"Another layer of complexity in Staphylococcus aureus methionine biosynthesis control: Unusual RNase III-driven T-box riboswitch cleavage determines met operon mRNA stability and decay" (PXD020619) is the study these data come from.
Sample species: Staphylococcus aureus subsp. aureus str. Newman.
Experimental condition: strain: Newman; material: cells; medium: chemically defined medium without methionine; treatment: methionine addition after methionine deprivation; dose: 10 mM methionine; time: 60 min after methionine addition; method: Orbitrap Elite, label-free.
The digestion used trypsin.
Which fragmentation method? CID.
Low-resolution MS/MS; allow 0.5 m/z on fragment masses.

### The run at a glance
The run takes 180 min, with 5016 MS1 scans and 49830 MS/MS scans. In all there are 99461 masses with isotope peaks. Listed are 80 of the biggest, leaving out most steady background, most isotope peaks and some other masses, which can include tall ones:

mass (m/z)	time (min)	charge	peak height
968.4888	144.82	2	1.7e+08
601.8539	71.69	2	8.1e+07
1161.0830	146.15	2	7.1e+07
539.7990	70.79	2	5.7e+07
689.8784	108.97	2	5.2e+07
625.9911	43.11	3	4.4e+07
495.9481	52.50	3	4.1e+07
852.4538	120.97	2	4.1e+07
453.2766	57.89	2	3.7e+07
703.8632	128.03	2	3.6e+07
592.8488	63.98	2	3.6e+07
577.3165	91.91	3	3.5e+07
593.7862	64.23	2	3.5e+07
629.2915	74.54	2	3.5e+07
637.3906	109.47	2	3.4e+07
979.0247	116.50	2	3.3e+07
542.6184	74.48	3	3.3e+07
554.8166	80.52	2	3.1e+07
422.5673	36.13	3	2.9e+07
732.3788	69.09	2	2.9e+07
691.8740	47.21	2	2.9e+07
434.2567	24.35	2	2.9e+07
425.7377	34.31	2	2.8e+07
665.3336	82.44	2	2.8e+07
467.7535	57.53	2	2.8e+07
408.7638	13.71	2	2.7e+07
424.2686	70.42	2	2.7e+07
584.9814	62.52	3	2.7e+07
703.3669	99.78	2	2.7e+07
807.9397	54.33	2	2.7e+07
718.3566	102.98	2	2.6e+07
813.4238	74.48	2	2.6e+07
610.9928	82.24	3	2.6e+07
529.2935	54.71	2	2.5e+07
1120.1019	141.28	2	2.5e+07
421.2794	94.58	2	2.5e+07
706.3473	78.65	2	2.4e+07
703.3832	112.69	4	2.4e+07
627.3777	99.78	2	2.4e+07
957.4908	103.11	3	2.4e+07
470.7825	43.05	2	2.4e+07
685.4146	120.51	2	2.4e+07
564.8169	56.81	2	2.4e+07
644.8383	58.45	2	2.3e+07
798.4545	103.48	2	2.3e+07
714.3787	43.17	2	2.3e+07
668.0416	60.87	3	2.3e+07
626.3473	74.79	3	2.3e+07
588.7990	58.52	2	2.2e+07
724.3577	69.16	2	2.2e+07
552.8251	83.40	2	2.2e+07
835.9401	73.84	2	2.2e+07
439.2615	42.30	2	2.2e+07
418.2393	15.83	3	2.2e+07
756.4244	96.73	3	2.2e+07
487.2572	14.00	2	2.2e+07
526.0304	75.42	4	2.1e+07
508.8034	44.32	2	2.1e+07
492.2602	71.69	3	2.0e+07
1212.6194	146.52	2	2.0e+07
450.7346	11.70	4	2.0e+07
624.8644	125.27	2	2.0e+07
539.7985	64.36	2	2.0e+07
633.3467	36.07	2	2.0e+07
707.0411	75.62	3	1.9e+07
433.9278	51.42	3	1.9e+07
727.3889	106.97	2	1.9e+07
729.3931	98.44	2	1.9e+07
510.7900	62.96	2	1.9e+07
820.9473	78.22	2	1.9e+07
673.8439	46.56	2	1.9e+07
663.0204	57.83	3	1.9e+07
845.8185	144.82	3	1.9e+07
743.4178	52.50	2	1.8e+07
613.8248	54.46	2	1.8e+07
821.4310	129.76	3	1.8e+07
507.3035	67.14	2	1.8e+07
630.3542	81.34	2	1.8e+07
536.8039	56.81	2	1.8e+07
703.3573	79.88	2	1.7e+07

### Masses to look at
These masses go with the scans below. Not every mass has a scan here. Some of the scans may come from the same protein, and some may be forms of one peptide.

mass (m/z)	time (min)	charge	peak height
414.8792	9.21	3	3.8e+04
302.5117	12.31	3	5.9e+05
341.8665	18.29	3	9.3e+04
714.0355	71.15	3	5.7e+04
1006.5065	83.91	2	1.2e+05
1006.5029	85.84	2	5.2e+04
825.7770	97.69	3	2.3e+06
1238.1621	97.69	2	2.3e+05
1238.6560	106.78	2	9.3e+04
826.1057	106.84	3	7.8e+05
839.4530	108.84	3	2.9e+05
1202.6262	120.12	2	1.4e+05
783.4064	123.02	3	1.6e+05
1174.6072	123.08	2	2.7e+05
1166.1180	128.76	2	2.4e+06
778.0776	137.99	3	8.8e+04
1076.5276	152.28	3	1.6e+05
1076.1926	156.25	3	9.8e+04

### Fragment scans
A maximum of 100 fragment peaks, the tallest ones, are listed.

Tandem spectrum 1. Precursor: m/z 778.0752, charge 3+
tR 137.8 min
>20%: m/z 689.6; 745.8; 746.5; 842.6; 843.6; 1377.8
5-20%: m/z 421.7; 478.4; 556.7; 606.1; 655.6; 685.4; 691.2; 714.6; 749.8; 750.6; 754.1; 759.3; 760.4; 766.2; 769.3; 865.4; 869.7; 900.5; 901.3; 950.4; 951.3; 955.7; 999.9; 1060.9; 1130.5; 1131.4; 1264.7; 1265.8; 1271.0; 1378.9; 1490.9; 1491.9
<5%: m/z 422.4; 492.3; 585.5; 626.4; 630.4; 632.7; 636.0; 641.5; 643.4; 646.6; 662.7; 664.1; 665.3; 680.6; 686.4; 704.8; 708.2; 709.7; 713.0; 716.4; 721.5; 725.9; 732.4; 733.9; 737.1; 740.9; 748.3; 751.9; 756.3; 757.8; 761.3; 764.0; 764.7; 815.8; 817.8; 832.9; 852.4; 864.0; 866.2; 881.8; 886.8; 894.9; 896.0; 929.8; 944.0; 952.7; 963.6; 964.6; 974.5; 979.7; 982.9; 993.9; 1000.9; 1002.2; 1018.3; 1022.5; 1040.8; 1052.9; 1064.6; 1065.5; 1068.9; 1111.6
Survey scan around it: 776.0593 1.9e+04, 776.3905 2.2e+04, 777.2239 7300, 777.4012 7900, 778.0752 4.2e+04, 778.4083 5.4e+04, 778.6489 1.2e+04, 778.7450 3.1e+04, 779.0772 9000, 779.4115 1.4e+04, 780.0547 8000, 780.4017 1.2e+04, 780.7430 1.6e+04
First choice: IGMTQVFGEN[+0.9840]GELIPVTVVEAK (prob. 0.85)
Protein: Large ribosomal subunit protein uL3 (rplC, A6QJ92)
Fragment assignments: 842.6 (y8), 745.8 (b14++), 843.6 (y8 13C), 689.6 (b13++), 1377.8 (b13), 1264.7 (b12), 955.7 (y9), 1378.9 (b13 13C), 760.4 (b7-NH3), 1490.9 (b14), 1265.8 (b12 13C), 630.4 (b6), 1068.9 (y10), 761.3 (b7-NH3 13C), 963.6 (b9), 646.6 (y6), 964.6 (b9 13C)

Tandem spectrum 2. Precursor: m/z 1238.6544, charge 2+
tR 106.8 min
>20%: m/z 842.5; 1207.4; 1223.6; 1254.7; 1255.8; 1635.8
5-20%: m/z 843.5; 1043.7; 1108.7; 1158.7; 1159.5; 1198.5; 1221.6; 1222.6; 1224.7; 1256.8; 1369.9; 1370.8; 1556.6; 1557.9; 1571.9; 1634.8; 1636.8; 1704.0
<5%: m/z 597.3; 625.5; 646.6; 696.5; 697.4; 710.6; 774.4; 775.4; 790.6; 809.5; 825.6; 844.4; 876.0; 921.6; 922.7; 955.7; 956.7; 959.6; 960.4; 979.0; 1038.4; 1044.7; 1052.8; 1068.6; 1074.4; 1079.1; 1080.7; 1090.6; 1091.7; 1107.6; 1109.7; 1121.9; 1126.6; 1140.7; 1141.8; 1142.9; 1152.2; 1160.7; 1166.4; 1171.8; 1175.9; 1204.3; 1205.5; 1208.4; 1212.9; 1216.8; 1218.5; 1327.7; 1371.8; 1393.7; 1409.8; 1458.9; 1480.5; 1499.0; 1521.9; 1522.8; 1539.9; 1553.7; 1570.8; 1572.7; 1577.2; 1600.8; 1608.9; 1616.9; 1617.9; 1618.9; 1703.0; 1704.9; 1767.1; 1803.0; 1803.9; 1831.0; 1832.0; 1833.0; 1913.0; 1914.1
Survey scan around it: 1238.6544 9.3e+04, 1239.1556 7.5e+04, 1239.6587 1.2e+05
Relative to scan 1, this peptide measures about 144.09 Da heavier. Shared peaks include that scan's y8. Moved by the same mass: that scan's b6 to 774.4 (b7 here), b9 to 1107.6 (b10 here), b13 to 1521.9 (b14 here), b14 to 1634.8 (b15 here).
First choice: KIGM[+15.9949]TQVFGEN[+0.9840]GELIPVTVVEAK (prob. 0.85)
Protein: Large ribosomal subunit protein uL3 (rplC, A6QJ92)
Fragment assignments: 842.5 (y8), 1254.7 (y12), 1255.8 (y12 13C), 843.5 (y8 13C), 1634.8 (b15), 1222.6 (b11), 1369.9 (y13), 1107.6 (b10), 1522.8 (b14 13C), 1521.9 (b14), 1617.9 (b15-NH3), 1090.6 (b10-NH3), 921.6 (b8), 1703.0 (y16), 1831.0 (b17), 774.4 (b7), 1914.1 (b18-H2O), 1618.9 (b15-NH3 13C), 1205.5 (b11-NH3), 1803.0 (a17), 1832.0 (b17 13C), 1091.7 (b10-NH3 13C)

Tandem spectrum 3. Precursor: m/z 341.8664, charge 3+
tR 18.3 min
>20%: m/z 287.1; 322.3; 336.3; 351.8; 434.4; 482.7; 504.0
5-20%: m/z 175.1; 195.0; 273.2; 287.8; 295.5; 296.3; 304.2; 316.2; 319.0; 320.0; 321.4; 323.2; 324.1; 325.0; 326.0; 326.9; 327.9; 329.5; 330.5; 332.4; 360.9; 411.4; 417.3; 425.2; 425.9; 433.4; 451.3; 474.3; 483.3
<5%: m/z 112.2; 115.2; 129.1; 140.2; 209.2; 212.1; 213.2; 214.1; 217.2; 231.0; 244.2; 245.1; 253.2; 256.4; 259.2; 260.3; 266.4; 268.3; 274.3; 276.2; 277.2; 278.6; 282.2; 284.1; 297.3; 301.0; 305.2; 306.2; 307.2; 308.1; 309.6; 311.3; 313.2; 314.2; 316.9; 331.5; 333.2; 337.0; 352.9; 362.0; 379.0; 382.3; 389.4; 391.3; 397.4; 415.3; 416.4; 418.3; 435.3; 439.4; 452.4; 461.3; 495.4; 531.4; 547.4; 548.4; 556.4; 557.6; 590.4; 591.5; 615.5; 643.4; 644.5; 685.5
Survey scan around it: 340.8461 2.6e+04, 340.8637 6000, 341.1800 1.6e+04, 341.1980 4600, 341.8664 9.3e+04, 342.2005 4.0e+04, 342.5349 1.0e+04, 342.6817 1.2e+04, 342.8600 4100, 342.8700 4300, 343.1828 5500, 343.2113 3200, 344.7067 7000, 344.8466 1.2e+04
First choice: RFIREFR (prob. 0.99)
Protein: Large ribosomal subunit protein uL3 (rplC, A6QJ92)
Fragment assignments: 322.3 (y2), 336.3 (precursor-H2O+++), 434.4 (y6++), 287.1 (b4++ or b2-NH3), 351.8 (b5++ or y5-H2O++), 425.2 (b6++ or y6-H2O++), 417.3 (b3), 304.2 (b2 or y4++), 360.9 (y5++), 451.3 (y3), 175.1 (y1), 418.3 (b3 13C), 452.4 (y3 13C)

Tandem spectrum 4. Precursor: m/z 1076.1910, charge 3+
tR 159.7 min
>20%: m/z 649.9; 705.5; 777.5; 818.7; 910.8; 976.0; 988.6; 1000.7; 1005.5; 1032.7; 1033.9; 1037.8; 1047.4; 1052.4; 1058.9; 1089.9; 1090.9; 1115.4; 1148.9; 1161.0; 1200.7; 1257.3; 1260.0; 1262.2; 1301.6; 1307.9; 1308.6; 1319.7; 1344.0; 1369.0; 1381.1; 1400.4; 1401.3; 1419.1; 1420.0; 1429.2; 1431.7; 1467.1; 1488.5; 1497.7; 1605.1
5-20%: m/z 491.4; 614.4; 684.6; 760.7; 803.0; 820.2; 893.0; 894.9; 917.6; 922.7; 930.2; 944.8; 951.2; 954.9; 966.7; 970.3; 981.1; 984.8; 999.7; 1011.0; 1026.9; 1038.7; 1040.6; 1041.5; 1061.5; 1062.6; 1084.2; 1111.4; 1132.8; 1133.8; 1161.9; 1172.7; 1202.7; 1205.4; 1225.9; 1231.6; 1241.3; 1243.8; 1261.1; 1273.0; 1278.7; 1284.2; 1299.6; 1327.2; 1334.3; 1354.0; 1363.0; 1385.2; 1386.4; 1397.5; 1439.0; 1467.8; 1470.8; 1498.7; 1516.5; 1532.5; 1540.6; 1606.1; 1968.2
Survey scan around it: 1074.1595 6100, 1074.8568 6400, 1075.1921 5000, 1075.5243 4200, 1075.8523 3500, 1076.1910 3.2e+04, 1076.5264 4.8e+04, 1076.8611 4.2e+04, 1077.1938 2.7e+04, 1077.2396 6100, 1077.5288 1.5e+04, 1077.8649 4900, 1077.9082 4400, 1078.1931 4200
First choice: NVDVDAYEVGQEVSVDTFVAGDVIDVTGVSK (prob. 0.99)
Protein: Large ribosomal subunit protein uL3 (rplC, A6QJ92)
Fragment assignments: 1419.1 (b13 or b27++), 1161.0 (y12), 1005.5 (b9), 1089.9 (y11), 1605.1 (b15), 1260.0 (y13), 818.7 (y8), 705.5 (y7), 1369.0 (b26++), 777.5 (b7), 988.6 (b9-NH3), 1032.7 (y10), 1400.4 (y27++), 1090.9 (y11 13C), 1488.5 (b29-H2O++), 1161.9 (y12 13C), 917.6 (y9), 1062.6 (b10), 491.4 (y5), 1261.1 (y13 13C), 1439.0 (b28-H2O++), 1606.1 (b15 13C), 984.8 (b18++), 1225.9 (y24++), 1205.4 (b23++), 954.9 (y19++), 1968.2 (b18), 614.4 (b6)

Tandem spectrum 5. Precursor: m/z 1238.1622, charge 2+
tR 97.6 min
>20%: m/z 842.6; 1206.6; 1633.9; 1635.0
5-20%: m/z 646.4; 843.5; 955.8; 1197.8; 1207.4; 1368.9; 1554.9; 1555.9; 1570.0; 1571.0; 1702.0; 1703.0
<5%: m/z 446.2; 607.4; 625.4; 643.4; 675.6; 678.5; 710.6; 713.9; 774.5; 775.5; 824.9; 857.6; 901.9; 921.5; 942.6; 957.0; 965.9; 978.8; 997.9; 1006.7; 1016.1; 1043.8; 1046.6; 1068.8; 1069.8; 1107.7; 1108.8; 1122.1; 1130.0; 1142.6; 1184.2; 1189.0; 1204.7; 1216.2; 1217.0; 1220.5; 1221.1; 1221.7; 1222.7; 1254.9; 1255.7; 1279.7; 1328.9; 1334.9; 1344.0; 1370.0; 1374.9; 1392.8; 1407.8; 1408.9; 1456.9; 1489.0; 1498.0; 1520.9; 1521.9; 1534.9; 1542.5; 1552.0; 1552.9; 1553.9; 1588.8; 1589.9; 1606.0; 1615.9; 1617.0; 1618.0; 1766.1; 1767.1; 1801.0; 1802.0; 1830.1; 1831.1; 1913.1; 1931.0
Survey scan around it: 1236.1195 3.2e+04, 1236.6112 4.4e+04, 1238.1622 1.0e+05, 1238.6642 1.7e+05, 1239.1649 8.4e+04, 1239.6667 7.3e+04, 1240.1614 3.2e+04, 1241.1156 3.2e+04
Relative to scan 2, the neutral mass is about 0.98 Da lighter. Shared peaks include scan 2's b7, b8, b10, y8 and y12.
First choice: KIGM[+15.9949]TQVFGENGELIPVTVVEAK (prob. 0.99)
Protein: Large ribosomal subunit protein uL3 (rplC, A6QJ92)
Fragment assignments: 842.6 (y8), 1633.9 (b15), 1635.0 (b15 13C), 843.5 (y8 13C), 1554.9 (y15), 1702.0 (y16), 1368.9 (y13), 1197.8 (y11), 1555.9 (y15 13C), 646.4 (y6), 955.8 (y9), 1520.9 (b14), 1830.1 (b17), 1107.7 (b10), 921.5 (b8), 1221.7 (b11), 1801.0 (y17), 1068.8 (y10), 1831.1 (b17 13C), 1521.9 (b14 13C), 1931.0 (b18), 1615.9 (b15-H2O), 774.5 (b7), 1254.9 (y12), 1069.8 (y10 13C), 1370.0 (y13 13C), 1802.0 (y17 13C), 1222.7 (b11 13C), 775.5 (b7 13C), 1255.7 (y12 13C), 1108.8 (b10 13C)

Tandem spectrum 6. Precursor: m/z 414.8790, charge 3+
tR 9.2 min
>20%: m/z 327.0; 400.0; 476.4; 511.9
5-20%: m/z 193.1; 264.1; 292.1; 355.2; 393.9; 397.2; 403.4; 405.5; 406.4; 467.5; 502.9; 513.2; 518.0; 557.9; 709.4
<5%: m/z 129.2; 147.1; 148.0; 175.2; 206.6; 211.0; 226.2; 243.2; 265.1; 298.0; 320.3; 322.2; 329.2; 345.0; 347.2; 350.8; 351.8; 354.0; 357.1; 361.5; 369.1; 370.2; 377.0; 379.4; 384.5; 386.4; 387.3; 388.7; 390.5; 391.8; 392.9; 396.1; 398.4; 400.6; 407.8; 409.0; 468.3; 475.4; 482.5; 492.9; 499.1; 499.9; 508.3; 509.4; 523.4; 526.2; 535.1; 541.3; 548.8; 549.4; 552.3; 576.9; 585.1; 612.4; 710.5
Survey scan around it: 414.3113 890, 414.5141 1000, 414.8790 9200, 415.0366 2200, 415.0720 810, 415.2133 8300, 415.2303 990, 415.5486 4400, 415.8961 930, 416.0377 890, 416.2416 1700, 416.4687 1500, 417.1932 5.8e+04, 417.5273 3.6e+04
First choice: [+57.0215]-YANKPAEGHAK (prob. 0.85)
Protein: Large ribosomal subunit protein uL3 (rplC, A6QJ92)
Fragment assignments: 476.4 (y9++), 511.9 (y10++), 193.1 (a1), 264.1 (a2), 709.4 (y7), 292.1 (b2), 513.2 (b9++), 548.8 (b10++), 710.5 (y7 13C), 612.4 (y6)

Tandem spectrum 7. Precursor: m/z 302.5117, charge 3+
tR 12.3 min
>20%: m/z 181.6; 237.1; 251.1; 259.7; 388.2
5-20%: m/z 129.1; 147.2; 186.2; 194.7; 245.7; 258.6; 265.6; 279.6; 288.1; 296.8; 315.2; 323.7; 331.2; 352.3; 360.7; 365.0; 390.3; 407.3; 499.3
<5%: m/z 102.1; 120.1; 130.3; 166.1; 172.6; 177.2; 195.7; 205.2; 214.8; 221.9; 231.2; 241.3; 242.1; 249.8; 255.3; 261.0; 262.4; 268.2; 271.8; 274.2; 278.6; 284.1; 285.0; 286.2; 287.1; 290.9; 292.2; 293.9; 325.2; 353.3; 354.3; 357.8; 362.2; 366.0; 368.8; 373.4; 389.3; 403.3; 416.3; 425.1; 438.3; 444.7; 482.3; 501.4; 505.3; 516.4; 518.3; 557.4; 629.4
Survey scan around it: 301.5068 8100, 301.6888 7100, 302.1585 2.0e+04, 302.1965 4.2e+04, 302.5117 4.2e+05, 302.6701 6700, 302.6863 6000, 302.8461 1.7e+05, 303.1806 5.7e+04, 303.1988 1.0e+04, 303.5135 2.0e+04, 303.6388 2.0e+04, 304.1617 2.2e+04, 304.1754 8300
First choice: GKGFQGAIK (prob. 0.99)
Protein: Large ribosomal subunit protein uL3 (rplC, A6QJ92)
Fragment assignments: 388.2 (y4), 259.7 (b5++), 251.1 (b5-NH3++ or b5-H2O++), 296.8 (precursor-H2O+++), 499.3 (y5-NH3), 331.2 (y3), 360.7 (y7++), 390.3 (b4), 186.2 (b2), 194.7 (y4++), 129.1 (y1-H2O), 147.2 (y1), 518.3 (b5), 166.1 (y3++), 389.3 (y4 13C), 120.1 (Imm-F)

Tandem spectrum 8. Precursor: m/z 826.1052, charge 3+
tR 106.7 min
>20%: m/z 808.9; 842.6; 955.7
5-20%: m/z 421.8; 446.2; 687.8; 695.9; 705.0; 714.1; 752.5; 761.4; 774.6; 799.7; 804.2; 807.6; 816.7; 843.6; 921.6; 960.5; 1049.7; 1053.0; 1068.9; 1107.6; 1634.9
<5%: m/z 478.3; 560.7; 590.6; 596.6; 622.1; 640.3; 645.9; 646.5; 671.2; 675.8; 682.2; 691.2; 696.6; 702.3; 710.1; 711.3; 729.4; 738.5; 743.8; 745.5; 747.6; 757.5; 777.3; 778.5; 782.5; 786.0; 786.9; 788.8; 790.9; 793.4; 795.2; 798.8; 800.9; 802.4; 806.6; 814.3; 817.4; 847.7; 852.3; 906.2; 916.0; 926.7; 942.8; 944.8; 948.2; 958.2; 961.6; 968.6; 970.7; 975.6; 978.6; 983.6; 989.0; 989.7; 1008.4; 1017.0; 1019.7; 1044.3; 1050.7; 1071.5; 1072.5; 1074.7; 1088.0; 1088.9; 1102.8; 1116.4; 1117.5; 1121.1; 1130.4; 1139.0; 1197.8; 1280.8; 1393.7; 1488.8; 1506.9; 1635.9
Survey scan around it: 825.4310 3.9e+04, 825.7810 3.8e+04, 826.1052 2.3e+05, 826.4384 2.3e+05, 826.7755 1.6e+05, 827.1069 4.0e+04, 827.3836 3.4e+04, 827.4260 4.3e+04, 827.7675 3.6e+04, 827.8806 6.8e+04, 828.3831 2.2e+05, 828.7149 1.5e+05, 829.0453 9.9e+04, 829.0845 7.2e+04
The same neutral mass as scan 2, at another charge and at about the same time. Shared peaks include that scan's b7, b8, b10, b15 and y8.
First choice: KIGM[+15.9949]TQVFGEN[+0.9840]GELIPVTVVEAK (prob. 0.95)
Protein: Large ribosomal subunit protein uL3 (rplC, A6QJ92)
Fragment assignments: 842.6 (y8), 808.9 (b15-H2O++), 955.7 (y9), 761.4 (b14++), 1068.9 (y10), 752.5 (b14-H2O++), 843.6 (y8 13C), 705.0 (b13++), 695.9 (b13-H2O++), 1107.6 (b10), 421.8 (y8++), 921.6 (b8), 960.5 (b9-H2O), 774.6 (b7), 1634.9 (b15), 745.5 (y7), 646.5 (y6), 640.3 (b12++), 1197.8 (y11), 1635.9 (b15 13C), 978.6 (b9)

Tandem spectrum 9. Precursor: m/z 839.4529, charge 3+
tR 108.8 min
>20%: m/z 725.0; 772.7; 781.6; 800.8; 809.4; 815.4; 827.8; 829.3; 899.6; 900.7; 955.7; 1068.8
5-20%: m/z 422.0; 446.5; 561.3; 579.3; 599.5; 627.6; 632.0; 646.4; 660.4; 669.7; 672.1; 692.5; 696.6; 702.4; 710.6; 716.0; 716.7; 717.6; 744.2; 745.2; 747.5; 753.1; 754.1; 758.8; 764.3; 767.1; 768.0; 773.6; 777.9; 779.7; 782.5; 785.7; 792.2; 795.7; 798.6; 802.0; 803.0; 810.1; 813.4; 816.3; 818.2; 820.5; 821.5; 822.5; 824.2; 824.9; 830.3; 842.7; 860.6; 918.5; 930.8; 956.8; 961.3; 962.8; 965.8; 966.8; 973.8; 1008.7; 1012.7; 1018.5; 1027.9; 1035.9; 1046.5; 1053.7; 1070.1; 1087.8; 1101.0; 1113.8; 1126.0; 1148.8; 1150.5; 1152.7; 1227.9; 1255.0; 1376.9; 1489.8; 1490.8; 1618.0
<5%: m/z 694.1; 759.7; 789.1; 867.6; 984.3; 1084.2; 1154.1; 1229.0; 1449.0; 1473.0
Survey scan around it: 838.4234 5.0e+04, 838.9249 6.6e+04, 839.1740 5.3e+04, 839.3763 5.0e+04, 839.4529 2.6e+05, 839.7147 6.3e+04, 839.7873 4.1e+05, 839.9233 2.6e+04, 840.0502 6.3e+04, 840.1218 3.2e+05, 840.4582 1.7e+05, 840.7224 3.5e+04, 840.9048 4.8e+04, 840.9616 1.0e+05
First choice: [+57.0215]-KIGMTQVFGENGELIPVTVVEAK (prob. 0.40); alternatively K[+57.0215]IGMTQVFGENGELIPVTVVEAK (prob. 0.15); alternatively KIGM[+57.0215]TQVFGENGELIPVTVVEAK (prob. 0.05)
Protein: Large ribosomal subunit protein uL3 (rplC, A6QJ92), if the peptide is right
Fragment assignments, taking the likeliest candidate: 781.6 (b14++), 955.7 (y9), 772.7 (b14-H2O++), 829.3 (b15-H2O++), 725.0 (b13++), 1068.8 (y10), 815.4 (b7), 716.7 (b6 or b13-NH3++), 716.0 (b13-H2O++), 632.0 (b11++), 646.4 (y6), 660.4 (b12++), 1148.8 (b10), 956.8 (y9 13C), 962.8 (b8), 816.3 (b7 13C), 446.5 (y4), 1255.0 (y12), 599.5 (y11++)

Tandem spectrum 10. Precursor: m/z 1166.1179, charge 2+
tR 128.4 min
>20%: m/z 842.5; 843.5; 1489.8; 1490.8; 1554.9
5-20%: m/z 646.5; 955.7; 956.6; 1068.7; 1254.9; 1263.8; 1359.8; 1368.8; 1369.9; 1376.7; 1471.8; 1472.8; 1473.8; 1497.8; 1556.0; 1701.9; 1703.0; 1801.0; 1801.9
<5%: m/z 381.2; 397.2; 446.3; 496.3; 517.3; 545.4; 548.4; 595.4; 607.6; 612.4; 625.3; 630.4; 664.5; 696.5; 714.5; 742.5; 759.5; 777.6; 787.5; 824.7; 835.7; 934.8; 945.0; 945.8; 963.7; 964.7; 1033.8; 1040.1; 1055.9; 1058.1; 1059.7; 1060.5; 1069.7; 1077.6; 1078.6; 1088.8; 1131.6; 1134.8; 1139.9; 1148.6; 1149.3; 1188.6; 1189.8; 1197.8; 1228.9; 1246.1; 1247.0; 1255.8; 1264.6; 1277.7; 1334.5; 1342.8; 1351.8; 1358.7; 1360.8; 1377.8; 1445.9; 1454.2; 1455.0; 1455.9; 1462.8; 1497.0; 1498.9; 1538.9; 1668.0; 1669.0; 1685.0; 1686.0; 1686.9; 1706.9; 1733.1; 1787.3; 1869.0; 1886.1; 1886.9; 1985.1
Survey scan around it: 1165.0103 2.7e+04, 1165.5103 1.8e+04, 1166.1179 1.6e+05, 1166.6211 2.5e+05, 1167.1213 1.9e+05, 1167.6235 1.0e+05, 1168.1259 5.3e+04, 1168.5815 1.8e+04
Relative to scan 1, the neutral mass is about 0.98 Da lighter. The peaks in common include scan 1's b6, y6, y8, y9 and y10.
First choice: IGMTQVFGENGELIPVTVVEAK (prob. 0.99)
Protein: Large ribosomal subunit protein uL3 (rplC, A6QJ92)
Fragment assignments: 842.5 (y8), 1489.8 (b14), 843.5 (y8 13C), 1490.8 (b14 13C), 1554.9 (y15), 1472.8 (b14-NH3), 1701.9 (y16), 1471.8 (b14-H2O), 1556.0 (y15 13C), 955.7 (y9), 1703.0 (y16 13C), 1368.8 (y13), 1376.7 (b13), 1068.7 (y10), 1254.9 (y12), 646.5 (y6), 1497.8 (y14), 956.6 (y9 13C), 1369.9 (y13 13C), 1359.8 (b13-NH3), 1473.8 (b14-NH3 13C), 1801.0 (y17), 1801.9 (y17 13C), 1263.8 (b12), 1358.7 (b13-H2O), 1255.8 (y12 13C), 1377.8 (b13 13C), 1069.7 (y10 13C), 630.4 (b6), 1077.6 (b10), 446.3 (y4), 759.5 (b7-H2O), 1869.0 (b18-NH3), 1360.8 (b13-NH3 13C), 1686.0 (b16), 1060.5 (b10-NH3), 1351.8 (y13-NH3), 545.4 (y5), 1985.1 (b19), 1886.9 (b18 13C), 1197.8 (y11), 1886.1 (b18), 1498.9 (y14 13C), 1264.6 (b12 13C), 1078.6 (b10 13C)

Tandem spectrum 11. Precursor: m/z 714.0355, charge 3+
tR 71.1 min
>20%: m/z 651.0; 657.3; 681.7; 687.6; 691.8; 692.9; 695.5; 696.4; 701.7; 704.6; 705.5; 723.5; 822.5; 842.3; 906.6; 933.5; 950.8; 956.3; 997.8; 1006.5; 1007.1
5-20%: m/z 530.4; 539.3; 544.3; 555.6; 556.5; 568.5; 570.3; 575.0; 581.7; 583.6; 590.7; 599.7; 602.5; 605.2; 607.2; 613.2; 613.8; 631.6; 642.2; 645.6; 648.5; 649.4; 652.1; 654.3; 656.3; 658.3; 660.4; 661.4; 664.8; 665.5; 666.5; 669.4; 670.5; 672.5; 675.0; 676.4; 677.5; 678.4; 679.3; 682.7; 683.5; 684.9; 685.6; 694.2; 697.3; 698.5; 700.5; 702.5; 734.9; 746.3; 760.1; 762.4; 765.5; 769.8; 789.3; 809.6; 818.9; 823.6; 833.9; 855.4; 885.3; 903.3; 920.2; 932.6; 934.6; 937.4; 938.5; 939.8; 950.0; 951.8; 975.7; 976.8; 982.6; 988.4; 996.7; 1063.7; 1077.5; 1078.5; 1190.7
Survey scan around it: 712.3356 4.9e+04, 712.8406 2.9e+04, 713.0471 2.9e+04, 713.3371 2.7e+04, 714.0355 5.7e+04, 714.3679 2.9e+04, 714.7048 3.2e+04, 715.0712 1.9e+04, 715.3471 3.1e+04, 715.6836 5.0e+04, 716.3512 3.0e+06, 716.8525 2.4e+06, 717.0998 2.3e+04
First choice: KTVEVDGYNAIQVGFEDKK (prob. 0.99)
Protein: Large ribosomal subunit protein uL3 (rplC, A6QJ92)
Fragment assignments: 1006.5 (b9 or y18++), 956.3 (y17++), 723.5 (y6), 822.5 (y7), 906.6 (y16++), 842.3 (y15++), 1077.5 (b10), 666.5 (y5), 823.6 (y7 13C), 734.9 (y13++), 672.5 (b6), 1078.5 (b10 13C), 1063.7 (y9), 1190.7 (b11)

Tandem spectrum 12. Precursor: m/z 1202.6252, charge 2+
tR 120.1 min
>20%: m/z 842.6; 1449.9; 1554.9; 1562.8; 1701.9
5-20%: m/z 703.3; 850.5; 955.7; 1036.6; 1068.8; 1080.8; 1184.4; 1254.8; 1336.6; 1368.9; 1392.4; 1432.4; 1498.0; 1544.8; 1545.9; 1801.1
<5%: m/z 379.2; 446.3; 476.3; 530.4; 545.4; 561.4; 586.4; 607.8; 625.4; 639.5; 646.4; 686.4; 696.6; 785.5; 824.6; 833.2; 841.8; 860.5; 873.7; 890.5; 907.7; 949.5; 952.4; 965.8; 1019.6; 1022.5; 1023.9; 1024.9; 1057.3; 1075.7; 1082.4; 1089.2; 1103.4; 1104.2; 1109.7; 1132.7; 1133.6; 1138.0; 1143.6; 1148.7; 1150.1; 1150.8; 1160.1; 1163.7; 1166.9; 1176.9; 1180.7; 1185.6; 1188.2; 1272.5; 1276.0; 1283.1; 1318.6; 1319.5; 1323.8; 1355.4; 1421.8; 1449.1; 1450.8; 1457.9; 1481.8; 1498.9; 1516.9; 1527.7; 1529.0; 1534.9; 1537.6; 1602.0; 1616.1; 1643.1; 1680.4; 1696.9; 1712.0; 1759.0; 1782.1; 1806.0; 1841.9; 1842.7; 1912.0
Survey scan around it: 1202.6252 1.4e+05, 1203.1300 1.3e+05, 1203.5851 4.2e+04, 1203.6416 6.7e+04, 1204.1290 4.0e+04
Relative to scan 5, the neutral mass is about 71.07 Da lighter. Shared peaks include that scan's y8, y9, y10, y12, y13, y15, y16 and y17. Shifted by that mass: scan 5's b7 to 703.3 (b6 here), b8 to 850.5 (b7 here), b10 to 1036.6 (b9 here), b11 to 1150.8 (b10 here), b14 to 1449.9 (b13 here).
First choice: [+57.0215]-IGM[+15.9949]TQVFGENGELIPVTVVEAK (prob. 0.70)
Protein: Large ribosomal subunit protein uL3 (rplC, A6QJ92), if the peptide is right
Fragment assignments: 842.6 (y8), 1562.8 (b14), 1554.9 (y15), 1449.9 (b13), 1701.9 (y16), 1368.9 (y13), 1545.9 (b14-NH3), 703.3 (b6), 955.7 (y9), 1036.6 (b9), 1254.8 (y12), 1068.8 (y10), 1336.6 (b12), 1498.0 (y14), 850.5 (b7), 1544.8 (b14-H2O), 1801.1 (y17), 1150.8 (b10), 646.4 (y6), 824.6 (y8-H2O), 446.3 (y4), 1318.6 (b12-H2O), 1133.6 (b10-NH3), 890.5 (b8-NH3), 1534.9 (a14), 1498.9 (y14 13C), 686.4 (b6-NH3), 1759.0 (b16), 1089.2 (y20++), 1132.7 (b10-H2O), 476.3 (b4), 1450.8 (b13 13C), 545.4 (y5)

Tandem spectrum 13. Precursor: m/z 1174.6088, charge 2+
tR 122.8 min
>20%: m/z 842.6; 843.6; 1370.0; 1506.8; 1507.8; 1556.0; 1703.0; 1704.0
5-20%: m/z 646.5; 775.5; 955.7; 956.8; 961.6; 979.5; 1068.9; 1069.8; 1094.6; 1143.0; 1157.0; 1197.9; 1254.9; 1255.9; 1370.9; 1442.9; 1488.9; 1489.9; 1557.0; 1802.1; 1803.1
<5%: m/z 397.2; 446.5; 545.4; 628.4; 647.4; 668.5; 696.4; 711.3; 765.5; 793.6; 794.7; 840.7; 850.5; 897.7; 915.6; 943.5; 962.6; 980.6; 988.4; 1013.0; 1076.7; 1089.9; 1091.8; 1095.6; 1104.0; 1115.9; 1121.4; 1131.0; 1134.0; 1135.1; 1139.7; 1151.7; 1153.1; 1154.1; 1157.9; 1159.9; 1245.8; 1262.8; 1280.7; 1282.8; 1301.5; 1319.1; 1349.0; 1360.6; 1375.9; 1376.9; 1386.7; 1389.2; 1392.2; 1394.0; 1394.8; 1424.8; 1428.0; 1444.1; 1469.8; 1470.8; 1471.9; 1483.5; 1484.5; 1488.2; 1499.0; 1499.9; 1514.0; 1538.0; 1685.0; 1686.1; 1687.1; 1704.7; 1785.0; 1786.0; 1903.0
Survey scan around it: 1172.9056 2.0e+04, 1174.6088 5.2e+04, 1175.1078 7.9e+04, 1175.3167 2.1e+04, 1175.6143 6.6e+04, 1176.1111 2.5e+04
Compared with scan 1, the neutral mass is about 16.00 Da heavier. Shared peaks include that scan's y8, y9 and y10. Moved by the same mass: scan 1's b9 to 979.5, b12 to 1280.7, b14 to 1506.8.
First choice: IGM[+15.9949]TQVFGEN[+0.9840]GELIPVTVVEAK (prob. 0.99)
Protein: Large ribosomal subunit protein uL3 (rplC, A6QJ92)
Fragment assignments: 842.6 (y8), 1506.8 (b14), 1370.0 (y13), 1703.0 (y16 or b16), 1556.0 (y15), 1507.8 (b14 13C), 843.6 (y8 13C), 1488.9 (b14-H2O), 1370.9 (y13 13C), 1254.9 (y12), 1557.0 (y15 13C), 1094.6 (b10), 979.5 (b9), 955.7 (y9), 646.5 (b6 or y6), 1068.9 (y10), 961.6 (b9-H2O), 1255.9 (y12 13C), 1802.1 (y17), 956.8 (y9 13C), 1197.9 (y11), 1803.1 (y17 13C), 775.5 (b7-H2O), 1069.8 (y10 13C), 1903.0 (b18), 1280.7 (b12), 1095.6 (b10 13C), 446.5 (y4), 980.6 (b9 13C), 793.6 (b7), 1375.9 (b13-H2O), 1262.8 (b12-H2O), 1151.7 (b11), 1076.7 (b10-H2O), 545.4 (y5), 1538.0 (y15-H2O), 1376.9 (b13-H2O 13C), 794.7 (b7 13C), 1499.0 (y14), 850.5 (b8), 765.5 (a7)

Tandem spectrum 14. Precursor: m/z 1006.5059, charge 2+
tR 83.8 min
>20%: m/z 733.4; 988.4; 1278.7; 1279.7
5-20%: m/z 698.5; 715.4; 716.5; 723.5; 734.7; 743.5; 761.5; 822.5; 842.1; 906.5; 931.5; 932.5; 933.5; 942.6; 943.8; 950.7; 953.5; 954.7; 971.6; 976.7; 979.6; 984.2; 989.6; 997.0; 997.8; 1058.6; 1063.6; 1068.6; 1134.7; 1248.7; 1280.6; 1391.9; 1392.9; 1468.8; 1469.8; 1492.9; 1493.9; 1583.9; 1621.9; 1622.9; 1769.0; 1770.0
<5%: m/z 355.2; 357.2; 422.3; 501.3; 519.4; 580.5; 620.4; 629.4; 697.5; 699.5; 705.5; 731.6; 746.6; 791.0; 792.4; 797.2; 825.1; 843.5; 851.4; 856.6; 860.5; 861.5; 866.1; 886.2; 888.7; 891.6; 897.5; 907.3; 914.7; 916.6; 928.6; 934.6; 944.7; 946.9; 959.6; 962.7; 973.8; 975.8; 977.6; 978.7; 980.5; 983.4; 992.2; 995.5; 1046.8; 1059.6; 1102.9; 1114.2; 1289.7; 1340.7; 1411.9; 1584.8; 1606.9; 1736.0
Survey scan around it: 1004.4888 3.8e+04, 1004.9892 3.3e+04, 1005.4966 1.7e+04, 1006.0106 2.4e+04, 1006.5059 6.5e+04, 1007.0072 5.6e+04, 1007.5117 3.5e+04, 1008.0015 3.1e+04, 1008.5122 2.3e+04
Compared with scan 11, the neutral mass is about 128.09 Da lighter. The peaks in common include scan 11's y6, y7, y9 and y15++.
First choice: TVEVDGYNAIQVGFEDKK (prob. 0.99)
Protein: Large ribosomal subunit protein uL3 (rplC, A6QJ92)
Fragment assignments: 1468.8 (y13), 933.5 (y8-NH3 or b17++), 842.1 (y15++), 723.5 (y6), 1248.7 (y11), 950.7 (y8), 1134.7 (y10), 1583.9 (y14), 822.5 (y7), 931.5 (b9-H2O), 1469.8 (y13 13C), 1493.9 (b14), 1063.6 (y9), 792.4 (y14++), 705.5 (y6-H2O), 860.5 (b8-H2O), 1289.7 (b12), 1411.9 (y12), 1584.8 (y14 13C), 519.4 (y4)

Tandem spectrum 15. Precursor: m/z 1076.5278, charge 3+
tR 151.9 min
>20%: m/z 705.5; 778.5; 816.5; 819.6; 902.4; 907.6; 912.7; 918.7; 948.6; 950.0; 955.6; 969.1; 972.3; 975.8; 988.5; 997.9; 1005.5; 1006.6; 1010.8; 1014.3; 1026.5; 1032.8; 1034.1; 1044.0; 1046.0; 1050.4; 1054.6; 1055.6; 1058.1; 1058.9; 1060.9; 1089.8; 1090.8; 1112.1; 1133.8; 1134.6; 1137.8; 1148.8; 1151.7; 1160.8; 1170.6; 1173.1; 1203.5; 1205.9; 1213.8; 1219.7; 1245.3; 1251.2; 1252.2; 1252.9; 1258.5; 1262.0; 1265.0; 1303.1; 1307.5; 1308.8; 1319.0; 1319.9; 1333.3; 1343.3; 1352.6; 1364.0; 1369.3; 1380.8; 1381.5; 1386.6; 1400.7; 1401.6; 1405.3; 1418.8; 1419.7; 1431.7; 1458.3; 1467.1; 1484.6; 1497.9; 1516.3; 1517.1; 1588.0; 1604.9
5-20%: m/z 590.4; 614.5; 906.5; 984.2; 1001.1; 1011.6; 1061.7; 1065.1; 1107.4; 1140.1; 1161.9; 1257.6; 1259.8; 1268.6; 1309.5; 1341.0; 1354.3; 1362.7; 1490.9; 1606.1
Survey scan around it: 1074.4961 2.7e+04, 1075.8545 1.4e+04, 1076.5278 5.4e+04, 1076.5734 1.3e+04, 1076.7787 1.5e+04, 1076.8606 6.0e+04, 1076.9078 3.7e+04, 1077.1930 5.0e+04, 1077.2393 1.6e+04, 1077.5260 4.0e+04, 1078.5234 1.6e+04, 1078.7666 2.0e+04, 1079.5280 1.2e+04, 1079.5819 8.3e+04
First choice: NVDVDAYEVGQEVSVDTFVAGDVIDVTGVSK selected as M+1 (prob. 0.70); alternatively NVDVDAYEVGQ[+0.9840]EVSVDTFVAGDVIDVTGVSK (prob. 0.15)
Protein: Large ribosomal subunit protein uL3 (rplC, A6QJ92)
Fragment assignments, taking the likeliest candidate: 1005.5 (b9), 1089.8 (y11), 1252.9 (b24-H2O++), 1032.8 (y10), 1160.8 (y12), 975.8 (b18-H2O++), 1090.8 (y11 13C), 1307.5 (y25++), 1262.0 (b24++), 1006.6 (b9 13C), 705.5 (y7), 1604.9 (b15), 1400.7 (y27++ or b13-H2O), 1418.8 (b13), 1161.9 (y12 13C), 1259.8 (y13), 590.4 (y6), 906.5 (b8), 1606.1 (b15 13C), 614.5 (b6)

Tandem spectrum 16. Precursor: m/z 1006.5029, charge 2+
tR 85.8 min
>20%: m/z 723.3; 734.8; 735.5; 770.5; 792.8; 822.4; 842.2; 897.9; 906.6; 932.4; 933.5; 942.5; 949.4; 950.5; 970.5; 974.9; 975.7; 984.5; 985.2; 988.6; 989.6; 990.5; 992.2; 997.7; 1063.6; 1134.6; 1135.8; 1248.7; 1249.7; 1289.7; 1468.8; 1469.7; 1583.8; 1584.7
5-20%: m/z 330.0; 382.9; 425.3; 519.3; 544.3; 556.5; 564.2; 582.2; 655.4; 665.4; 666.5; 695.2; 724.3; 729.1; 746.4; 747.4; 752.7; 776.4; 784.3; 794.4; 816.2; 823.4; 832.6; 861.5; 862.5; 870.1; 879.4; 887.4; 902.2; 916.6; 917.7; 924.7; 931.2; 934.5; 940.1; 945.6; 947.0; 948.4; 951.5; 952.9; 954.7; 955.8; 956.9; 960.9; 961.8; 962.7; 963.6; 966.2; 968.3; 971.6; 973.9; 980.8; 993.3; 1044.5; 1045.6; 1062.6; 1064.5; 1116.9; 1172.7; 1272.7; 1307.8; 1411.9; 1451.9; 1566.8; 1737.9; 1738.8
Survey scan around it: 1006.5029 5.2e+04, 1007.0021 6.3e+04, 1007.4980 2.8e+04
Same precursor as scan 14, but 2 min later. Recurring here: that scan's y9, y10, y11, y12, y13, y14, y14++ and y15++.
First choice: TVEVDGYNAIQVGFEDKK (prob. 0.99)
Protein: Large ribosomal subunit protein uL3 (rplC, A6QJ92)
Fragment assignments: 906.6 (y16++), 723.3 (y6), 1134.6 (y10), 950.5 (y8), 842.2 (y15++), 1468.8 (y13), 933.5 (b17++ or y8-NH3), 1469.7 (y13 13C), 822.4 (y7), 1248.7 (y11), 1063.6 (y9), 932.4 (b9-NH3 or y8-H2O), 734.8 (y13++), 997.7 (precursor-H2O++), 1583.8 (y14), 1135.8 (y10 13C), 792.8 (y14++), 949.4 (b9), 1584.7 (y14 13C), 1289.7 (b12), 823.4 (y7 13C), 1737.9 (b16), 1044.5 (b10-H2O), 951.5 (y8 13C), 1062.6 (b10), 1064.5 (y9 13C), 1172.7 (b11-H2O), 666.5 (y5), 746.4 (b7-H2O), 1272.7 (b12-NH3), 1411.9 (y12), 1738.8 (b16 13C), 724.3 (y6 13C), 519.3 (y4), 544.3 (b5)

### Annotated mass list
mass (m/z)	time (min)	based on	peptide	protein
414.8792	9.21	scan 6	[+57.0215]-YANKPAEGHAK	rplC
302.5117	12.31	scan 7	GKGFQGAIK	rplC
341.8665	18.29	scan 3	RFIREFR	rplC
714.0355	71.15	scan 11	KTVEVDGYNAIQVGFEDKK	rplC
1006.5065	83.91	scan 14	TVEVDGYNAIQVGFEDKK	rplC
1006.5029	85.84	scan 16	TVEVDGYNAIQVGFEDKK	rplC
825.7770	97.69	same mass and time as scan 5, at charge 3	KIGM[+15.9949]TQVFGENGELIPVTVVEAK	rplC
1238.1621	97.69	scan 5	KIGM[+15.9949]TQVFGENGELIPVTVVEAK	rplC
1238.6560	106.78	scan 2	KIGM[+15.9949]TQVFGEN[+0.9840]GELIPVTVVEAK	rplC
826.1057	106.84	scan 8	KIGM[+15.9949]TQVFGEN[+0.9840]GELIPVTVVEAK	rplC
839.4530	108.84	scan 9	[+57.0215]-KIGMTQVFGENGELIPVTVVEAK (only a guess)	rplC, if the peptide is right
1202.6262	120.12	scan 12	[+57.0215]-IGM[+15.9949]TQVFGENGELIPVTVVEAK (uncertain)	rplC, if the peptide is right
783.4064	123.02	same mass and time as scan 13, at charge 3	IGM[+15.9949]TQVFGEN[+0.9840]GELIPVTVVEAK	rplC
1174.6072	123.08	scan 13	IGM[+15.9949]TQVFGEN[+0.9840]GELIPVTVVEAK	rplC
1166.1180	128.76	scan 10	IGMTQVFGENGELIPVTVVEAK	rplC
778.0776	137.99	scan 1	IGMTQVFGEN[+0.9840]GELIPVTVVEAK	rplC
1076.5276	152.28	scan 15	NVDVDAYEVGQEVSVDTFVAGDVIDVTGVSK selected as M+1 (uncertain)	rplC
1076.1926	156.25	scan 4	NVDVDAYEVGQEVSVDTFVAGDVIDVTGVSK	rplC

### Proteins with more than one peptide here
- Scans 1, 2, 3, 4, 5, 6, 7, 8, 10, 11, 13, 14, 15 and 16: 8 peptides of Large ribosomal subunit protein uL3 (rplC, A6QJ92). These scans cover residues 9-31, 39-57, 68-78 and 86-132 of its 220 residues. Scans 9 and 12 may belong here too.